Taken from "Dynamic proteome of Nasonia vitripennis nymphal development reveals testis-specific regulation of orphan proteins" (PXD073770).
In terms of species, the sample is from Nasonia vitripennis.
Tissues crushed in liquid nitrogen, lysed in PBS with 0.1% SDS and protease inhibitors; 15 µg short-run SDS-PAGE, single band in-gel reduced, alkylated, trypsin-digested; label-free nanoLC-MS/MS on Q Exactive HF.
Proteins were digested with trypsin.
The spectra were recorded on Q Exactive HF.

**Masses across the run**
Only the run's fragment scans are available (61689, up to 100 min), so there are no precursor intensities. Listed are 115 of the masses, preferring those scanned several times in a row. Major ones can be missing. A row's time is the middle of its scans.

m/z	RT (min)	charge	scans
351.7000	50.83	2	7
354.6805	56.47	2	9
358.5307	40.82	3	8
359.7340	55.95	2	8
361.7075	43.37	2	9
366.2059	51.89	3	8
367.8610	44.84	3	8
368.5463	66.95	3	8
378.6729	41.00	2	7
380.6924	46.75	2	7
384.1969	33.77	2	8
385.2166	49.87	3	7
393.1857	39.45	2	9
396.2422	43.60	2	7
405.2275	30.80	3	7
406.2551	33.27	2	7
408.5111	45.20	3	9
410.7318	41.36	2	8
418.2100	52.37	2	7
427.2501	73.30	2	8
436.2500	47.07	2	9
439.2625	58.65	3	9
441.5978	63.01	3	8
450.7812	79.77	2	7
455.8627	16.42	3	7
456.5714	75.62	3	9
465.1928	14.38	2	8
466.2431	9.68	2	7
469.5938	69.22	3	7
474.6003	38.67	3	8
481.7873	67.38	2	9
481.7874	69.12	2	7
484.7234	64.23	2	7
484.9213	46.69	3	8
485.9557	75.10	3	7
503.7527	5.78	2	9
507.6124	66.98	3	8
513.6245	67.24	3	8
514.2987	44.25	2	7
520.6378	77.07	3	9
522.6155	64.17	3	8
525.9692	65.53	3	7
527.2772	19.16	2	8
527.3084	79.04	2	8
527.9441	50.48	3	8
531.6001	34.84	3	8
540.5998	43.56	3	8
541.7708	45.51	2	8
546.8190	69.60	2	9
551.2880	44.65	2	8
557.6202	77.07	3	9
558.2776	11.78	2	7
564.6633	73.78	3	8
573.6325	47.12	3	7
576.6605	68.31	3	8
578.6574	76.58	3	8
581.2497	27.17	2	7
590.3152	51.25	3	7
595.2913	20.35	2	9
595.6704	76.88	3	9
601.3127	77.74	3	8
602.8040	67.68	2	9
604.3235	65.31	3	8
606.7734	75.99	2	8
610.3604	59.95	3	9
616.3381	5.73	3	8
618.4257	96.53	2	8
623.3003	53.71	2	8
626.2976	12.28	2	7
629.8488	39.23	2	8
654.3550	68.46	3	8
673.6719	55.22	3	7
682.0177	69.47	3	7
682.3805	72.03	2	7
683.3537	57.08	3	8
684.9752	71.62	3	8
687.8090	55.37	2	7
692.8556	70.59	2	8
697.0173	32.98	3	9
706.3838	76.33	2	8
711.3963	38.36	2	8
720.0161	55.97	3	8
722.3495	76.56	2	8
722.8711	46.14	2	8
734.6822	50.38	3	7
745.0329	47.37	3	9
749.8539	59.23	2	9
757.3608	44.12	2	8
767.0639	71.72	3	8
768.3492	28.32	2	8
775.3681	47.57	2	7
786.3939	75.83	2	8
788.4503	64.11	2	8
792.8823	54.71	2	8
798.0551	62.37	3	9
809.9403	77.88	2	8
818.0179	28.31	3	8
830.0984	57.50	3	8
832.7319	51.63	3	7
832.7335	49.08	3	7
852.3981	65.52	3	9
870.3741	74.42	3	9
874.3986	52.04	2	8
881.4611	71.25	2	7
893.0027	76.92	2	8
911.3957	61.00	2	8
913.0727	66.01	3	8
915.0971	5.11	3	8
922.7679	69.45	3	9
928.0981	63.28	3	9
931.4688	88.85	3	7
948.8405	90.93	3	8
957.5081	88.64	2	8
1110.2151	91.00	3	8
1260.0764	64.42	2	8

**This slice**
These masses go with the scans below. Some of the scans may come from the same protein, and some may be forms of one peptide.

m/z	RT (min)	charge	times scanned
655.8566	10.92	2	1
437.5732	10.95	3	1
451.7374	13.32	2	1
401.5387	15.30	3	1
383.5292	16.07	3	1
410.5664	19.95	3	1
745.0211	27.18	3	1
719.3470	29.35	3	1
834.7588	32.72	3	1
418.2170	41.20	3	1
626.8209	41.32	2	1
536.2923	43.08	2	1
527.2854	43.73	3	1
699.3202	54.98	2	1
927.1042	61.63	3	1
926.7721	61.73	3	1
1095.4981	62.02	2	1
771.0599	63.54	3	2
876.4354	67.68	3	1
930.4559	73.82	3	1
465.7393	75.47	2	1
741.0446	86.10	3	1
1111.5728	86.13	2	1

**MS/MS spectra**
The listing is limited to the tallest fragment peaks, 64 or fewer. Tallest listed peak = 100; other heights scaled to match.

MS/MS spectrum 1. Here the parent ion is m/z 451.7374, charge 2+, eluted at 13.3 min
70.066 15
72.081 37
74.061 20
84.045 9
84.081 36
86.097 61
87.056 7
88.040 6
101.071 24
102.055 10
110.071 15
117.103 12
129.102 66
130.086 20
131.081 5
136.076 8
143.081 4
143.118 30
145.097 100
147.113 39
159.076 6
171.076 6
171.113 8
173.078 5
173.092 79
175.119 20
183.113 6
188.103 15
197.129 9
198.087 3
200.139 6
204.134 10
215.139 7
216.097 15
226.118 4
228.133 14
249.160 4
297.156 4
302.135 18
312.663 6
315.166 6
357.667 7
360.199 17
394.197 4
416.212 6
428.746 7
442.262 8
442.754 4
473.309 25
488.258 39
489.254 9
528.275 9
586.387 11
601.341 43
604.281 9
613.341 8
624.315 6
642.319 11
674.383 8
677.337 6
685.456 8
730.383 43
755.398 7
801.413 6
Marked peaks:
175.119  y1 +R
360.199  y3 +NA
488.258  y4 +Q
601.341  y5 +L
730.383  y6 +E
173.092  b2 +TA
302.135  b3 +E
74.061  a1
145.097  a2
84.045  immonium E-H2O
86.097  immonium L/I
87.056  immonium N
101.071  immonium Q
102.055  immonium E
Peptide: TAELQNAR
Confidence: firm
Also possible: none found
From: Nucleoprotein TPR (A0A7M7PX75)

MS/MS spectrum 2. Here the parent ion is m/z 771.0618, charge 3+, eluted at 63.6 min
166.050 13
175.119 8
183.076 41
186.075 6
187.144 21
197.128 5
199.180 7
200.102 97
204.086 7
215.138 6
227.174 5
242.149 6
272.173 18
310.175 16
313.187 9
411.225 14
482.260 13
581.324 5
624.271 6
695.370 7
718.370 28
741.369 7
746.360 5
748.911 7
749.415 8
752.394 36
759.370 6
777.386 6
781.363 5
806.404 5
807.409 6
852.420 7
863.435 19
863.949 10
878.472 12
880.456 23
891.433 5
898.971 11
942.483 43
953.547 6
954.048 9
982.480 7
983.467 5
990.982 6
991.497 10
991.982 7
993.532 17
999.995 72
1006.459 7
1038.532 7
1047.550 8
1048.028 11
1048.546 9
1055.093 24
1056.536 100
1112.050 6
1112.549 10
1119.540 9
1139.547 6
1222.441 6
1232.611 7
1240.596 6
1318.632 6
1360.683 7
Marked peaks:
310.175  y2 +YK
411.225  y3 +T
482.260  y4 +A
581.324  y5 +V
695.370  y6 +N
752.394  y7 +G
880.456  y8 +Q
993.532  y9 +L
748.911  y13++
863.435  y15++ +ND
898.971  y16++ +A
942.483  y17++ +S
999.995  y18++ +D
1056.536  y19++ +L
200.102  b2 +AQ
313.187  b3 +L
1318.632  b12
990.982  y18-H2O++
1048.028  y19-NH3++
1112.050  y20-NH3++
183.076  b2-NH3
199.180  int(LL-CO)
227.174  int(LL)
242.149  int(QL)
749.415  y13++ iso1
1112.549  y20-NH3++ iso1
Peptide: AQLDSANDRFSLLQGNVATYK
Confidence: firm
Also possible: none found
From: Nucleoprotein TPR (A0A7M7PX75)

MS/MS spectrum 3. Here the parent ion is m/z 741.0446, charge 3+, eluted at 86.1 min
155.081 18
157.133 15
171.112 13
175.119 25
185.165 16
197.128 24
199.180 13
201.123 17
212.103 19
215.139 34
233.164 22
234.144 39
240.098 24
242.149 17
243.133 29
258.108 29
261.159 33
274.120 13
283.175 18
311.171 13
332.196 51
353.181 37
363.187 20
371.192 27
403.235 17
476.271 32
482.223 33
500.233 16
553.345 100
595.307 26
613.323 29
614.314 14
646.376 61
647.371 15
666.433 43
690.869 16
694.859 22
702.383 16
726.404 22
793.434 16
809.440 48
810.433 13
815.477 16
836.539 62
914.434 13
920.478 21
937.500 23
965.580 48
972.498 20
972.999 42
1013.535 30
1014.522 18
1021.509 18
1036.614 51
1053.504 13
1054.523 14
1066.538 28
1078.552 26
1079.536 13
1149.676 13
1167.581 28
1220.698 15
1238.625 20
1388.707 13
Marked peaks:
234.144  y2 +SK
363.187  y3 +E
476.271  y4 +L
646.376  y6 +GI
809.440  y7 +Y
937.500  y8 +Q
1066.538  y9 +E
1167.581  y10 +T
1238.625  y11 +A
243.133  b2 +EL
371.192  b3 +Q
500.233  b4 +E
613.323  b5 +L
726.404  b6 +L
920.478  y8-NH3
353.181  b3-H2O
482.223  b4-H2O
595.307  b5-H2O
215.139  a2
Peptide: ELQELLEQATEQYGILESK
Confidence: firm
Also possible: none found
From: Nucleoprotein TPR (A0A7M7PX75)

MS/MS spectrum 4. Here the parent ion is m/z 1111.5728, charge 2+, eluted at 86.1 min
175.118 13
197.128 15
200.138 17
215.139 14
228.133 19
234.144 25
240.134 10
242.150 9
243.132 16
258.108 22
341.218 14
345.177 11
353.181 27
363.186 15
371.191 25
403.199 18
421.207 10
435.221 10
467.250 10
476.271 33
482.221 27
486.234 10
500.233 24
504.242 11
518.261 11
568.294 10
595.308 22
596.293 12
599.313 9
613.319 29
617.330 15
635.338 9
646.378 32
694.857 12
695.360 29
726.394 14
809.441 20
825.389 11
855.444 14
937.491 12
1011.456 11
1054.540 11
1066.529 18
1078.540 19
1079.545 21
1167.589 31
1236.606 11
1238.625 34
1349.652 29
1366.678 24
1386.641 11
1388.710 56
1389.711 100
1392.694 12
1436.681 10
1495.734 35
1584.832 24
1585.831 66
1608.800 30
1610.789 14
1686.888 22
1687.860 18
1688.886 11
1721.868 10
Marked peaks:
234.144  y2 +SK
363.186  y3 +E
476.271  y4 +L
646.378  y6 +GI
809.441  y7 +Y
937.491  y8 +Q
1066.529  y9 +E
1167.589  y10 +T
1238.625  y11 +A
1366.678  y12 +Q
1495.734  y13 +E
1608.800  y14 +L
1721.868  y15 +L
243.132  b2 +EL
371.191  b3 +Q
500.233  b4 +E
613.319  b5 +L
726.394  b6 +L
855.444  b7 +E
1054.540  b9 +QA
345.177  y3-H2O
1349.652  y12-NH3
353.181  b3-H2O
482.221  b4-H2O
595.308  b5-H2O
596.293  b5-NH3
215.139  a2
242.150  int(LQ)
258.108  int(QE)
Peptide: ELQELLEQATEQYGILESK picked at isotope +1
Confidence: firm
Also possible: none found
From: Nucleoprotein TPR (A0A7M7PX75)

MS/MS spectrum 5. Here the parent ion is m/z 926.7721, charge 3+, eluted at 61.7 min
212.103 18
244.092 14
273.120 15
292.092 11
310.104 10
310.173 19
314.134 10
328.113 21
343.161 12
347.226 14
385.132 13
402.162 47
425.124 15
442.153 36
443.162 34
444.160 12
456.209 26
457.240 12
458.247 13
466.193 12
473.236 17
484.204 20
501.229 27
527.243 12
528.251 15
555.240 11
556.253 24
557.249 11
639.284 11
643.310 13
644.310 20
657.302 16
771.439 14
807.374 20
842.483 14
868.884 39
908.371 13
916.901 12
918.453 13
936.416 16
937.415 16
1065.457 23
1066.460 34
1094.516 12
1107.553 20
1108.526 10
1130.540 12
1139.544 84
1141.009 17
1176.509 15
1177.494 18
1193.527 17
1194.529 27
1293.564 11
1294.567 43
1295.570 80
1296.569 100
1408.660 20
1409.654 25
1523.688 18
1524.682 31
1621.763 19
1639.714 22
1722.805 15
Marked peaks:
347.226  y3 +ISK
771.439  y7
842.483  y8 +A
1621.763  y15
1722.805  y16 +T
918.453  y17++ +L
1139.544  y21++
273.120  b3 +TGN
402.162  b4 +E
501.229  b5 +V
644.310  y12-NH3++
1130.540  y21-H2O++
385.132  b4-NH3
484.204  b5-NH3
473.236  a5
314.134  int(PTD)
343.161  int(NEV)
Peptide: TGNEVPTDELTSTEM(ox)DSLASSHIISK
Confidence: good
Also possible: none found
From: Nucleoprotein TPR (A0A7M7PX75)

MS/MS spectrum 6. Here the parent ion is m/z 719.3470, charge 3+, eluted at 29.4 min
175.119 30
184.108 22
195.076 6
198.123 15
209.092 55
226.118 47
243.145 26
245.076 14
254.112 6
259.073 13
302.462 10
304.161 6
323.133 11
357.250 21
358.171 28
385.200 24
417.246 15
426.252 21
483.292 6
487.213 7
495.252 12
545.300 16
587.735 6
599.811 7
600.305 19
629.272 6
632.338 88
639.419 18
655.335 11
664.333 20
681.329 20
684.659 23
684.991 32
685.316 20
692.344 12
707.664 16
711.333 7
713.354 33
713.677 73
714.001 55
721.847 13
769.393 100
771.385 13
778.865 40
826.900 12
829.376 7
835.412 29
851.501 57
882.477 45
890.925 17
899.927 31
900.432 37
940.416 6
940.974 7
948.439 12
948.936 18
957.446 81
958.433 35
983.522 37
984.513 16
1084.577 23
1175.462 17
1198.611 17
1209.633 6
Marked peaks:
175.119  y1 +R
304.161  y2 +E
417.246  y3 +I
545.300  y4 +Q
632.338  y5 +S
769.393  y6 +H
385.200  y6++
882.477  y7 +L
983.522  y8 +T
1084.577  y9 +T
1198.611  y10 +N
599.811  y10++
664.333  y11++ +E
721.847  y12++ +D
778.865  y13++ +N
835.412  y14++ +L
899.927  y15++ +E
957.446  y16++ +D
681.329  y17+++ +K
243.145  b2 +NK
358.171  b3 +D
487.213  b4 +E
600.305  b5 +L
829.376  b7 +ND
655.335  y11-H2O++
826.900  y14-NH3++
890.925  y15-H2O++
948.439  y16-H2O++
948.936  y16-NH3++
226.118  b2-NH3
629.272  b11-NH3++
685.316  b12-H2O++
713.677  precursor-NH3+++
245.076  int(DE)
900.432  y15++ iso1
Peptide: NKDELNDENTTLHSQIER
Confidence: firm
Also possible: none found
From: Nucleoprotein TPR (A0A7M7PX75)

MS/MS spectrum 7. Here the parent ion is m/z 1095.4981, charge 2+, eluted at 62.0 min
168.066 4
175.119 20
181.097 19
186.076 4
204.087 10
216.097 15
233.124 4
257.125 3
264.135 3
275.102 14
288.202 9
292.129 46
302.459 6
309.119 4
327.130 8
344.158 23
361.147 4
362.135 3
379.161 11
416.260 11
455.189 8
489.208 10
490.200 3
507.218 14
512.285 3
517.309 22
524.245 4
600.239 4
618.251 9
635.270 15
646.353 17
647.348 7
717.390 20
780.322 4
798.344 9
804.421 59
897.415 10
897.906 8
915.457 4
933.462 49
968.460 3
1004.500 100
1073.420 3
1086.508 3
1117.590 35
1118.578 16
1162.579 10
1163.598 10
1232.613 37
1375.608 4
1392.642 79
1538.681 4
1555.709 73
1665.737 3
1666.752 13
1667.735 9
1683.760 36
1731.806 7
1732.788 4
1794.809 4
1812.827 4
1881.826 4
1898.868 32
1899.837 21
Marked peaks:
175.119  y1 +R
288.202  y2 +L
416.260  y3 +Q
517.309  y4 +T
646.353  y5 +E
717.390  y6 +A
804.421  y7 +S
933.462  y8 +E
1004.500  y9 +A
1117.590  y10 +I
1232.613  y11 +D
1392.642  y12 +C(cam)
1555.709  y13 +Y
1683.760  y14 +Q
1898.868  y16 +SQ
292.129  b2 +YQ
379.161  b3 +S
507.218  b4 +Q
635.270  b5 +Q
798.344  b6 +Y
915.457  y8-H2O
1375.608  y12-NH3
1538.681  y13-NH3
1665.737  y14-H2O
1666.752  y14-NH3
1794.809  y15-NH3
897.415  y15-H2O++
897.906  y15-NH3++
1881.826  y16-NH3
275.102  b2-NH3
361.147  b3-H2O
362.135  b3-NH3
489.208  b4-H2O
618.251  b5-NH3
780.322  b6-H2O
264.135  a2
216.097  int(QS)
257.125  int(QQ)
344.158  int(QSQ)
Peptide: YQSQQYC(cam)DIAESAETQLR
Confidence: good
Also possible: none found
From: Nucleoprotein TPR (A0A7M7PX75)

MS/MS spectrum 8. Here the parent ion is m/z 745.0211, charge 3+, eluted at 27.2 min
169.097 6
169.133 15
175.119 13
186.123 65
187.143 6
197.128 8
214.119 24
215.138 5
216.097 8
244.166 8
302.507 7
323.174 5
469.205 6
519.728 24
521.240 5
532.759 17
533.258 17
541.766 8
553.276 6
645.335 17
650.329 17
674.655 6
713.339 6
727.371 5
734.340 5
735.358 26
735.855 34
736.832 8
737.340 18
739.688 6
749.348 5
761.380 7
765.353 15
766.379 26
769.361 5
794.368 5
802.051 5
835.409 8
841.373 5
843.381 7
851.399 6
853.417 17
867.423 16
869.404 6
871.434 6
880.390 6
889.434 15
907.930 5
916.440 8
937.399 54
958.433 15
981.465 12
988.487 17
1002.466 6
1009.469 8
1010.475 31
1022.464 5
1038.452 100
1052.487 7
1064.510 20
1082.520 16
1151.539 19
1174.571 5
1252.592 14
Marked peaks:
650.329  y5
765.353  y6 +D
880.390  y7 +D
937.399  y8 +G
469.205  y8++
1038.452  y9 +T
519.728  y9++
1151.539  y10 +L
1252.592  y11 +T
734.340  y13++ +SQ
916.440  y16++ +HNI
1010.475  y18++ +ST
214.119  b2 +NV
766.379  b7
853.417  b8 +S
981.465  b9 +Q
1082.520  b10 +T
541.766  b10++
907.930  y16-NH3++
958.433  y17-NH3++
521.240  b5-H2O
749.348  b7-NH3
835.409  b8-H2O
1064.510  b10-H2O
532.759  b10-H2O++
533.258  b10-NH3++
186.123  a2
187.143  int(TL-CO)
197.128  int(TL-H2O)
215.138  int(TL)
216.097  int(SQ)
Peptide: NVSTHNISQTLTGDDNTC(cam)KK
Confidence: firm
Also possible: none found
From: Nucleoprotein TPR (A0A7M7PX75)

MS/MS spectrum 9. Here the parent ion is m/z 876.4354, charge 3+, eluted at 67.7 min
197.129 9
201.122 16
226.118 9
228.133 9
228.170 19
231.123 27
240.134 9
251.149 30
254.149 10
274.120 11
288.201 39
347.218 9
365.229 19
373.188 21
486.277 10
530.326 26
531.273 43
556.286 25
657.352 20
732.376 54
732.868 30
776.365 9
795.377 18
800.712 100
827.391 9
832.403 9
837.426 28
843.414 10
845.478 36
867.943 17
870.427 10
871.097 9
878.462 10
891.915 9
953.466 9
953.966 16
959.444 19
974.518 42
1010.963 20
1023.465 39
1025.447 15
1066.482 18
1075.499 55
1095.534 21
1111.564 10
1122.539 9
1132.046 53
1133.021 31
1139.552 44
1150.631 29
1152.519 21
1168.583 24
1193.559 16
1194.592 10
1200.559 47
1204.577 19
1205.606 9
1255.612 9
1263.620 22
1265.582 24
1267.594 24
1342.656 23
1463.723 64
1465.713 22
Marked peaks:
288.201  y2 +LR
530.326  y4 +LE
732.376  y6 +SD
845.478  y7 +L
974.518  y8 +E
1111.564  y9 +H
556.286  y9++
1168.583  y10 +G
1255.612  y11 +S
1342.656  y12 +S
832.403  y15++ +SSF
953.466  y17++ +EL
1010.963  y18++ +D
1075.499  y19++ +E
1132.046  y20++ +L
1200.559  y21++ +H
800.712  y21+++
843.414  y22+++ +K
228.170  b2 +VK
365.229  b3 +H
827.391  b15++
891.915  b16++ +E
1066.482  y19-H2O++
347.218  b3-H2O
870.427  precursor-H2O+++
953.966  y17++ iso1
Peptide: VKHLEDELSSFSSGHELSDLELR
Confidence: firm
Also possible: none found
From: Nucleoprotein TPR (A0A7M7PX75)

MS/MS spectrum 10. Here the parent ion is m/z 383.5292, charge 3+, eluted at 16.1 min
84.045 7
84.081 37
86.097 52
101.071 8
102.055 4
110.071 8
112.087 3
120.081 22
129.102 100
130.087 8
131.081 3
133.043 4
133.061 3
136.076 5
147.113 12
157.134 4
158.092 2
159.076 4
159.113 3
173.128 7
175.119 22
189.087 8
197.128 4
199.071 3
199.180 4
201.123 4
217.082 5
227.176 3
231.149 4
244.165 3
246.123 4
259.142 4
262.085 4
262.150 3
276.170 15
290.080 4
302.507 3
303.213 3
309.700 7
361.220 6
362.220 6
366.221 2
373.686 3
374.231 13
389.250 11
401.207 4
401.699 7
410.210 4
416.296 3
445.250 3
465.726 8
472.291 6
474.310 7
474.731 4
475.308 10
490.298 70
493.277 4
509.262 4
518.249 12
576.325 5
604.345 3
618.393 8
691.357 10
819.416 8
Marked peaks:
175.119  y1 +R
303.213  y2 +K
416.296  y3 +I
576.325  y4 +C(cam)
691.357  y5 +D
819.416  y6 +Q
410.210  y6++
474.731  y7++ +E
518.249  y8++ +S
201.123  b2 +LS
158.092  y1-NH3
401.207  y6-H2O++
401.699  y6-NH3++
465.726  y7-H2O++
173.128  a2
84.045  immonium E-H2O
84.081  immonium K-NH3
86.097  immonium L/I
101.071  immonium Q
102.055  immonium E
112.087  immonium R-NH3
133.043  immonium C(cam)
Peptide: LSEQDC(cam)IKR
Confidence: firm
Also possible: none found
From: Nucleoprotein TPR (A0A7M7PX75)

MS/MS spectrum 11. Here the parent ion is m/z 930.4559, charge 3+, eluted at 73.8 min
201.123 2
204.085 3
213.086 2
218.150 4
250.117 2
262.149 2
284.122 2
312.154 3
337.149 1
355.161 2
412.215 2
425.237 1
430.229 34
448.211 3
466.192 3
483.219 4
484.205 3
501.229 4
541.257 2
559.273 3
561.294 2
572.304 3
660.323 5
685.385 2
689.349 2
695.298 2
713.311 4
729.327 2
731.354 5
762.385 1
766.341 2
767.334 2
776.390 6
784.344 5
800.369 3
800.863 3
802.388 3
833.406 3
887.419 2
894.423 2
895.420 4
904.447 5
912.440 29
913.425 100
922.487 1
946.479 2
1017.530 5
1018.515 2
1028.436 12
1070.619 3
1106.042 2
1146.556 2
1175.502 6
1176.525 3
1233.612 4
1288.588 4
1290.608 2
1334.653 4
Marked peaks:
262.149  y2 +SR
448.211  y4 +GE
561.294  y5 +L
689.349  y6 +Q
776.390  y7 +S
904.447  y8 +Q
1017.530  y9 +L
1146.556  y10 +E
1233.612  y11 +S
1334.653  y12 +T
762.385  b6
833.406  b7 +A
946.479  b8 +L
1290.608  b11 +TEN
887.419  y8-NH3
912.440  y16-H2O++
250.117  a2
466.192  int(NYTS)
Peptide: NYQDKLALTENYTSELQSQLGESR picked at isotope +2
Confidence: firm
Also possible: none found
From: Nucleoprotein TPR (A0A7M7PX75)

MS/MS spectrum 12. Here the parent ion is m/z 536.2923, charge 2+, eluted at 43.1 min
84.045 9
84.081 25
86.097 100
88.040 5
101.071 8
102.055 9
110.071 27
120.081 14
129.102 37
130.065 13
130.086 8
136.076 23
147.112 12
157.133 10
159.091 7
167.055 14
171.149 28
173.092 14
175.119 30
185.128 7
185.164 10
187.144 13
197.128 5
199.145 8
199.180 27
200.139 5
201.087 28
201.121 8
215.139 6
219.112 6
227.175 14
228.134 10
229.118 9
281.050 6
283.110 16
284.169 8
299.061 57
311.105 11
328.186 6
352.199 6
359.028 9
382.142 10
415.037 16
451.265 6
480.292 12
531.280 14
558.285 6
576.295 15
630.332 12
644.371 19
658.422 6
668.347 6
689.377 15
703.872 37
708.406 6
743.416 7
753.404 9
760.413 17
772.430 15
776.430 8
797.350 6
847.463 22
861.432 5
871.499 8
Marked peaks:
175.119  y1 +R
644.371  y5
772.430  y6 +Q
871.499  y7 +V
201.087  b2 +AE
173.092  a2
84.045  immonium E-H2O
86.097  immonium L/I
101.071  immonium Q
102.055  immonium E
Peptide: AEVQLENLR
Confidence: firm
Also possible: none found
From: Nucleoprotein TPR (A0A7M7PX75)
Probably mixed in: M(ox)YAIC(cam)GAIR [z=2] - b2 311.105, b3 382.142, y5 576.295, y6 689.377, y7 760.413

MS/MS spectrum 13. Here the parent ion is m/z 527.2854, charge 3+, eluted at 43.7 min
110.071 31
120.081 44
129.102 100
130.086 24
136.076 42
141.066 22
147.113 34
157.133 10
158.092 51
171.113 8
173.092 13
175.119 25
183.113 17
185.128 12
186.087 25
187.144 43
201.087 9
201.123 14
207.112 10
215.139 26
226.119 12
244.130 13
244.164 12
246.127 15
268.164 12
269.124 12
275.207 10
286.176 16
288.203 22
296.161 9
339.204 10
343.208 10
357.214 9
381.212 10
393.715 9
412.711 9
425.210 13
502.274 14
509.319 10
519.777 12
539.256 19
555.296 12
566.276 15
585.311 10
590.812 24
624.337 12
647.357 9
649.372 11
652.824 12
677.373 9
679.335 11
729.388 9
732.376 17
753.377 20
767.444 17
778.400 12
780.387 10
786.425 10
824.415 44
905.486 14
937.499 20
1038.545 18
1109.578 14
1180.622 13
Marked peaks:
147.113  y1 +K
381.212  y3 +YA
624.337  y5 +DK
753.377  y6 +E
824.415  y7 +A
412.711  y7++
937.499  y8 +L
1038.545  y9 +T
519.777  y9++
1109.578  y10 +A
555.296  y10++
1180.622  y11 +A
590.812  y11++
647.357  y12++ +L
186.087  b2 +NA
129.102  y1-H2O
130.086  y1-NH3
201.123  y2-NH3
269.124  b3-H2O
158.092  a2
226.119  int(AAT-H2O)
244.130  int(AAT)
268.164  int(ATL-H2O)
286.176  int(ATL)
357.214  int(ATLA)
136.076  immonium Y
Peptide: NATLAATLAEDKYAK
Confidence: good
Also possible: none found
From: Nucleoprotein TPR (A0A7M7PX75)

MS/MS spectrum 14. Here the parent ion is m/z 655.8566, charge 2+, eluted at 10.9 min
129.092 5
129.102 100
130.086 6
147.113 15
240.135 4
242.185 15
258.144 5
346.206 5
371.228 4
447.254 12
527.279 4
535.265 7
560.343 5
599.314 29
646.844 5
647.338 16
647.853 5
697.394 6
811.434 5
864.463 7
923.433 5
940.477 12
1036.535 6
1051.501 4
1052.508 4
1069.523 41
Marked peaks:
147.113  y1 +K
346.206  y3 +AQ
447.254  y4 +T
560.343  y5 +L
697.394  y6 +H
811.434  y7 +N
940.477  y8 +E
1069.523  y9 +E
535.265  y9++
599.314  y10++ +K
242.185  b2 +LK
371.228  b3 +E
864.463  b7
1036.535  b9 +TA
129.102  y1-H2O
130.086  y1-NH3
258.144  y2-NH3
1051.501  y9-H2O
1052.508  y9-NH3
646.844  precursor-H2O++
647.338  precursor-NH3++
Peptide: LKEENHLTAQK
Confidence: firm
Also possible: none found
From: Nucleoprotein TPR (A0A7M7PX75)

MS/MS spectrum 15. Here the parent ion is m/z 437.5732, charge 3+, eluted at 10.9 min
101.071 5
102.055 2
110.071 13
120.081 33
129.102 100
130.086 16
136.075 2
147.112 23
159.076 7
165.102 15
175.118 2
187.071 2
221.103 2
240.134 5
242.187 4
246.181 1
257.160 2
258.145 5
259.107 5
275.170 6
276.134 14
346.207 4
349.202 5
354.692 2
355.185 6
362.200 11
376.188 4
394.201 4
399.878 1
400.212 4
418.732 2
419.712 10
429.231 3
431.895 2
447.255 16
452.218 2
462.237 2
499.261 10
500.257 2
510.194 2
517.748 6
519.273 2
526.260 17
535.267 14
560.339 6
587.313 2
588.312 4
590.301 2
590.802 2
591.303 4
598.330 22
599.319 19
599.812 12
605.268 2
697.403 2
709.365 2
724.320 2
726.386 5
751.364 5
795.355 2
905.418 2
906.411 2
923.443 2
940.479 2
The same neutral mass as scan 14, in a different charge state and at about the same time. Shared peaks include that scan's y1, y3, y4, y5, y6, y8, y9++ and y10++.
Marked peaks:
147.112  y1 +K
275.170  y2 +Q
346.207  y3 +A
447.255  y4 +T
560.339  y5 +L
697.403  y6 +H
349.202  y6++
940.479  y8 +EN
535.267  y9++ +E
599.319  y10++ +K
399.878  y10+++
242.187  b2 +LK
751.364  b6
376.188  b6++
129.102  y1-H2O
130.086  y1-NH3
257.160  y2-H2O
258.145  y2-NH3
923.443  y8-NH3
462.237  y8-NH3++
526.260  y9-H2O++
590.301  y10-H2O++
590.802  y10-NH3++
431.895  precursor-NH3+++
510.194  int(EENH)
101.071  immonium Q
102.055  immonium E
110.071  immonium H
Peptide: LKEENHLTAQK
Confidence: firm
Also possible: none found
From: Nucleoprotein TPR (A0A7M7PX75)

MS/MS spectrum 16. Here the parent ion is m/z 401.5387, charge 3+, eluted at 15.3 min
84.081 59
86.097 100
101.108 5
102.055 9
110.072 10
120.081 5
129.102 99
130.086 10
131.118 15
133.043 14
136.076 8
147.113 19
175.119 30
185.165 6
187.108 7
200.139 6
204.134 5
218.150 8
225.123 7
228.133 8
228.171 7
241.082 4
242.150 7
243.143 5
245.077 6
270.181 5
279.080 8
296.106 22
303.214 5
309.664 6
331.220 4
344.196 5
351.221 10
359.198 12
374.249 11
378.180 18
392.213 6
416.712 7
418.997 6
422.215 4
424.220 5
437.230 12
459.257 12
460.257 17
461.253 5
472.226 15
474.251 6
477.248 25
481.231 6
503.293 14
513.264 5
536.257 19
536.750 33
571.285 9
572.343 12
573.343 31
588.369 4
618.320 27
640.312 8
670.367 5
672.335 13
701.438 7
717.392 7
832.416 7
Marked peaks:
175.119  y1 +R
303.214  y2 +K
374.249  y3 +A
503.293  y4 +E
618.320  y5 +D
309.664  y5++
717.392  y6 +V
359.198  y6++
832.416  y7 +D
416.712  y7++
481.231  y8++ +E
242.150  b2 +LQ
243.143  y4-H2O++
472.226  y8-H2O++
536.257  y9-H2O++
536.750  y9-NH3++
225.123  b2-NH3
84.081  immonium K-NH3
86.097  immonium L/I
101.108  immonium K
102.055  immonium E
Peptide: LQEDVDEAKR
Confidence: firm
Also possible: none found
From: Nucleoprotein TPR (A0A7M7PX75)

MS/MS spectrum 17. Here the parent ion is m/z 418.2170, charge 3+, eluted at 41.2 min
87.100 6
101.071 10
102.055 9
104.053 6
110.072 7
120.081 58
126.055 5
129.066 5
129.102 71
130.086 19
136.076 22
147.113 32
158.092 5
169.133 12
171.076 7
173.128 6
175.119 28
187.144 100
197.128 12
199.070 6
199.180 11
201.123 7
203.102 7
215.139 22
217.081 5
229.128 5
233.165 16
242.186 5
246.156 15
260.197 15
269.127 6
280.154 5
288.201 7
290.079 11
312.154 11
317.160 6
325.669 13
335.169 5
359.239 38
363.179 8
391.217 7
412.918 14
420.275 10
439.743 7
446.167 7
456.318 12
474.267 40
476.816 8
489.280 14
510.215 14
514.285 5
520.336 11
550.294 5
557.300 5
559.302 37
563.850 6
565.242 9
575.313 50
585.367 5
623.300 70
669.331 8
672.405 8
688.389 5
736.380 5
Marked peaks:
175.119  y1 +R
246.156  y2 +A
359.239  y3 +L
474.267  y4 +D
575.313  y5 +T
565.242  b4
158.092  y1-NH3
229.128  y2-NH3
557.300  y5-H2O
102.055  immonium E
120.081  immonium F
Peptide: FKC(cam)EITDLAR
Confidence: firm
Also possible: none found
From: Nucleoprotein TPR (A0A7M7PX75)

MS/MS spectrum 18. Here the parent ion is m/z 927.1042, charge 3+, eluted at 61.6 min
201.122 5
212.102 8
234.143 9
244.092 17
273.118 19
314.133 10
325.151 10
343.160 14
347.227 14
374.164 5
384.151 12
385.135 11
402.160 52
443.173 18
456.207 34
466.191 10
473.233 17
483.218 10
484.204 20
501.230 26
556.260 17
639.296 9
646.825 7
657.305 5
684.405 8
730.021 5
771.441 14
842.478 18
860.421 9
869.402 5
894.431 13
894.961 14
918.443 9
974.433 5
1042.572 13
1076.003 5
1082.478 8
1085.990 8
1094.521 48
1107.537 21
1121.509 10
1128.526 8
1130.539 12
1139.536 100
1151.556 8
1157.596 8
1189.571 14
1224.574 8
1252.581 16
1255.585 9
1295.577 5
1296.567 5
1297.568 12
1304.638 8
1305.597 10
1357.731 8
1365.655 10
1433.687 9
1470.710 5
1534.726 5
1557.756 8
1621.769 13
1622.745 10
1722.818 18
Marked peaks:
234.143  y2 +SK
347.227  y3 +I
684.405  y6 +SHI
771.441  y7 +S
842.478  y8 +A
1042.572  y10 +SL
1157.596  y11 +D
1304.638  y12 +M(ox)
1433.687  y13 +E
1534.726  y14 +T
1621.769  y15 +S
1722.818  y16 +T
918.443  y17++ +L
1139.536  y21++
273.118  b3 +TGN
402.160  b4 +E
501.230  b5 +V
1107.537  y21-CH4SO++
1130.539  y21-H2O++
384.151  b4-H2O
385.135  b4-NH3
483.218  b5-H2O
484.204  b5-NH3
374.164  a4
473.233  a5
201.122  int(SL)
244.092  int(NE)
314.133  int(PTD)
325.151  int(NEV-H2O)
343.160  int(NEV)
443.173  int(PTDE)
556.260  int(PTDEL)
657.305  int(PTDELT)
Peptide: TGNEVPTDELTSTEM(ox)DSLASSHIISK picked at isotope +1
Confidence: firm
Also possible: none found
From: Nucleoprotein TPR (A0A7M7PX75)

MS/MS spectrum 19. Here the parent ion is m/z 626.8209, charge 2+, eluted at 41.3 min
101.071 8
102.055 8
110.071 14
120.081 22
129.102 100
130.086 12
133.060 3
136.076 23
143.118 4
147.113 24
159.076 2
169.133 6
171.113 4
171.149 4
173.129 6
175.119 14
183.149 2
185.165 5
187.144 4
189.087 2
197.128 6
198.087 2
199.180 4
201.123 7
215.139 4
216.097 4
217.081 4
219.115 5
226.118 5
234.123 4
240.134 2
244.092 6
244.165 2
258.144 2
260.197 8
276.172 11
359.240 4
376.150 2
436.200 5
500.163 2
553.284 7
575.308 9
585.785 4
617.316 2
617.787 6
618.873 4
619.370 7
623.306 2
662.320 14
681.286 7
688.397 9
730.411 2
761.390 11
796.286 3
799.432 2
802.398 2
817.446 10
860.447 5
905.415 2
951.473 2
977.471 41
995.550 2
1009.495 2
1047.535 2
The same neutral mass as scan 17, in a different charge state and at about the same time. The peaks in common include scan 17's y1, y3 and y5.
Marked peaks:
175.119  y1 +R
359.240  y3 +LA
575.308  y5 +TD
688.397  y6 +I
817.446  y7 +E
977.471  y8 +C(cam)
553.284  y9++ +K
276.172  b2 +FK
436.200  b3 +C(cam)
799.432  y7-H2O
102.055  immonium E
120.081  immonium F
Peptide: FKC(cam)EITDLAR
Confidence: firm
Also possible: none found
From: Nucleoprotein TPR (A0A7M7PX75)

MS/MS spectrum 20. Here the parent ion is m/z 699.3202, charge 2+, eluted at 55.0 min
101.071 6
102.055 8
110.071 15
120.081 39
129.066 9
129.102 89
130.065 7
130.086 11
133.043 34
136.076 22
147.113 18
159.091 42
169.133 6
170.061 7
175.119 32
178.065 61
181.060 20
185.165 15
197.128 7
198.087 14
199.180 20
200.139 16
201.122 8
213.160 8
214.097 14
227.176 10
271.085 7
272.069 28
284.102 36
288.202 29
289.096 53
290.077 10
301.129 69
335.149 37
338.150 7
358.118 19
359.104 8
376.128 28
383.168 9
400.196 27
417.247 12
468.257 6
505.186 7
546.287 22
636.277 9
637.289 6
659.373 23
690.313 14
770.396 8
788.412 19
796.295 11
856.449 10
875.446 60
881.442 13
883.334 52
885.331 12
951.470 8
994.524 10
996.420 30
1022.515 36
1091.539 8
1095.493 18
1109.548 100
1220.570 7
Marked peaks:
175.119  y1 +R
288.202  y2 +I
417.247  y3 +E
546.287  y4 +E
659.373  y5 +I
788.412  y6 +E
875.446  y7 +S
1022.515  y8 +F
1109.548  y9 +S
289.096  b2 +C(cam)Q
376.128  b3 +S
770.396  y6-H2O
1091.539  y9-H2O
1220.570  y10-NH3
271.085  b2-H2O
272.069  b2-NH3
358.118  b3-H2O
359.104  b3-NH3
505.186  b4-H2O
133.043  a1
690.313  precursor-H2O++
101.071  immonium Q
102.055  immonium E
120.081  immonium F
Peptide: C(cam)QSFSEIEEIR
Confidence: firm
Also possible: none found
From: Nucleoprotein TPR (A0A7M7PX75)

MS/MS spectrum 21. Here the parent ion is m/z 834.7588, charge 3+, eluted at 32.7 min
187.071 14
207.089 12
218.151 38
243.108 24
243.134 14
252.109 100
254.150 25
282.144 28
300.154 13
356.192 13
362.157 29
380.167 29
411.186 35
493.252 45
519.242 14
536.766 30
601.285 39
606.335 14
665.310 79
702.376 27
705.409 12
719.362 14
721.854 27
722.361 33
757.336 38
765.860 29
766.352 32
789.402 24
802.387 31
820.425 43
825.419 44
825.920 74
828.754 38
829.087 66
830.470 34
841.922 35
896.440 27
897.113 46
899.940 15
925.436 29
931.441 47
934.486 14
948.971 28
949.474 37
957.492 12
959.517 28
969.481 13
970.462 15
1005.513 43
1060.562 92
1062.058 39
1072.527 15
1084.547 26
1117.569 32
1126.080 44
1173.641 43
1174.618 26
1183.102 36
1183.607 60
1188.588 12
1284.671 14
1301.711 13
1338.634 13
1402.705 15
Marked peaks:
218.151  y2 +AK
702.376  y6
830.470  y7 +K
959.517  y8 +E
1060.562  y9 +T
1173.641  y10 +I
1301.711  y11 +Q
841.922  y14++ +HDE
948.971  y16++ +VD
1005.513  y17++ +I
1062.058  y18++ +I
1126.080  y19++ +Q
1183.102  y20++ +N
252.109  b2 +HN
380.167  b3 +Q
493.252  b4 +I
606.335  b5 +I
705.409  b6 +V
820.425  b7 +D
957.492  b8 +H
1072.527  b9 +D
536.766  b9++
601.285  b10++ +E
665.310  b11++ +Q
721.854  b12++ +I
1284.671  y11-NH3
1117.569  y19-NH3++
362.157  b3-H2O
828.754  precursor-H2O+++
829.087  precursor-NH3+++
243.108  int(NQ)
356.192  int(NQI)
722.361  b12++ iso1
949.474  y16++ iso1
1183.607  y20++ iso1
Peptide: HNQIIVDHDEQITEKENQIAK
Confidence: firm
Also possible: none found
From: Nucleoprotein TPR (A0A7M7PX75)

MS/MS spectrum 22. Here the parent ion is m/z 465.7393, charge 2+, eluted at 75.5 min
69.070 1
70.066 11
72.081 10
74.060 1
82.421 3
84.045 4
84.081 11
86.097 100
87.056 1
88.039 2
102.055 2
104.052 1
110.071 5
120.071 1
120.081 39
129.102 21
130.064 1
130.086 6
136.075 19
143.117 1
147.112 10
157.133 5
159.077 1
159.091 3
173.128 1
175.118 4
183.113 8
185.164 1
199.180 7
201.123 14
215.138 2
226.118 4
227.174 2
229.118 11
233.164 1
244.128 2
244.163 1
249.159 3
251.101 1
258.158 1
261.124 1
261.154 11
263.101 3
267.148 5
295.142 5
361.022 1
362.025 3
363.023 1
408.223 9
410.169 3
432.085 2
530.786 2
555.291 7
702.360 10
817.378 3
Marked peaks:
147.112  y1 +K
261.154  y2 +N
408.223  y3 +F
555.291  y4 +F
702.360  y5 +F
817.378  y6 +D
229.118  b2 +LD
129.102  y1-H2O
130.086  y1-NH3
244.128  y2-NH3
201.123  a2
263.101  int(DF)
267.148  int(FF-CO)
295.142  int(FF)
410.169  int(DFF)
84.081  immonium K-NH3
86.097  immonium L/I
87.056  immonium N
88.039  immonium D
120.081  immonium F
Peptide: LDFFFNK
Confidence: firm
Also possible: none found
From: Nucleoprotein TPR (A0A7M7PX75)

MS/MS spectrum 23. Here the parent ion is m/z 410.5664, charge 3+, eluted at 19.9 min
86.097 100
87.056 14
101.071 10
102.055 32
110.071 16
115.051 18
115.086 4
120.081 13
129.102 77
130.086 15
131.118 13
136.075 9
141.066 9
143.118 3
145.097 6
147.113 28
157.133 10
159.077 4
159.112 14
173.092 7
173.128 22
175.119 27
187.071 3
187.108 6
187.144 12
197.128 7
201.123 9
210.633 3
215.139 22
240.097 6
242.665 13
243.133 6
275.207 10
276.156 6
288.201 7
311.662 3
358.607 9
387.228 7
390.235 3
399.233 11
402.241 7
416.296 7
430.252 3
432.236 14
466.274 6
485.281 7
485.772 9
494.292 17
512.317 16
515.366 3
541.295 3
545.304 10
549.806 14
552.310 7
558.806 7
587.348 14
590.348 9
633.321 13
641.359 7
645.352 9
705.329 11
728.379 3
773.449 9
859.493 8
Marked peaks:
147.113  y1 +K
416.296  y3 +LR
515.366  y4 +V
859.493  y7 +ENT
430.252  y7++
558.806  y9++ +EQ
243.133  b2 +LE
129.102  y1-H2O
130.086  y1-NH3
485.281  y8-H2O++
485.772  y8-NH3++
549.806  y9-H2O++
215.139  a2
86.097  immonium L/I
87.056  immonium N
101.071  immonium Q
102.055  immonium E
Peptide: LEQENTVLRK
Confidence: firm
Also possible: none found
From: Nucleoprotein TPR (A0A7M7PX75)

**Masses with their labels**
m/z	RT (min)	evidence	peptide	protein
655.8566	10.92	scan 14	LKEENHLTAQK	Nucleoprotein TPR (A0A7M7PX75)
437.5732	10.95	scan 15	LKEENHLTAQK	Nucleoprotein TPR (A0A7M7PX75)
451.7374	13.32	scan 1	TAELQNAR	Nucleoprotein TPR (A0A7M7PX75)
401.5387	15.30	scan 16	LQEDVDEAKR	Nucleoprotein TPR (A0A7M7PX75)
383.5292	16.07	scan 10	LSEQDC(cam)IKR	Nucleoprotein TPR (A0A7M7PX75)
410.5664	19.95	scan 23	LEQENTVLRK	Nucleoprotein TPR (A0A7M7PX75)
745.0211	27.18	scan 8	NVSTHNISQTLTGDDNTC(cam)KK	Nucleoprotein TPR (A0A7M7PX75)
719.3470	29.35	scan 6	NKDELNDENTTLHSQIER	Nucleoprotein TPR (A0A7M7PX75)
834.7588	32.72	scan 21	HNQIIVDHDEQITEKENQIAK	Nucleoprotein TPR (A0A7M7PX75)
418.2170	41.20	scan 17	FKC(cam)EITDLAR	Nucleoprotein TPR (A0A7M7PX75)
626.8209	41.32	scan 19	FKC(cam)EITDLAR	Nucleoprotein TPR (A0A7M7PX75)
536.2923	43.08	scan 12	AEVQLENLR	Nucleoprotein TPR (A0A7M7PX75)
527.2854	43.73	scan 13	NATLAATLAEDKYAK	Nucleoprotein TPR (A0A7M7PX75)
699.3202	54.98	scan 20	C(cam)QSFSEIEEIR	Nucleoprotein TPR (A0A7M7PX75)
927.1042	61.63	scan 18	TGNEVPTDELTSTEM(ox)DSLASSHIISK picked at isotope +1	Nucleoprotein TPR (A0A7M7PX75)
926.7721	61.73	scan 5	TGNEVPTDELTSTEM(ox)DSLASSHIISK	Nucleoprotein TPR (A0A7M7PX75)
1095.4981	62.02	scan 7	YQSQQYC(cam)DIAESAETQLR	Nucleoprotein TPR (A0A7M7PX75)
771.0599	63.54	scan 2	AQLDSANDRFSLLQGNVATYK	Nucleoprotein TPR (A0A7M7PX75)
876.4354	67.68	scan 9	VKHLEDELSSFSSGHELSDLELR	Nucleoprotein TPR (A0A7M7PX75)
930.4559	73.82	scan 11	NYQDKLALTENYTSELQSQLGESR picked at isotope +2	Nucleoprotein TPR (A0A7M7PX75)
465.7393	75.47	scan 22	LDFFFNK	Nucleoprotein TPR (A0A7M7PX75)
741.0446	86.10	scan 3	ELQELLEQATEQYGILESK	Nucleoprotein TPR (A0A7M7PX75)
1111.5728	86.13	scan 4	ELQELLEQATEQYGILESK picked at isotope +1	Nucleoprotein TPR (A0A7M7PX75)

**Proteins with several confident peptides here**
- Scans 1, 2, 3, 4, 5, 6, 7, 8, 9, 10, 11, 12, 13, 14, 15, 16, 17, 18, 19, 20, 21, 22 and 23: 19 peptides of Nucleoprotein TPR (A0A7M7PX75). These scans cover residues 32-38, 77-100, 113-140, 167-177, 212-219, 316-355, 472-481, 493-502, 516-541, 723-743, 784-792, 906-914, 924-943, 970-987, 1018-1040, 1069-1083 and 1098-1108 of its 2352 residues.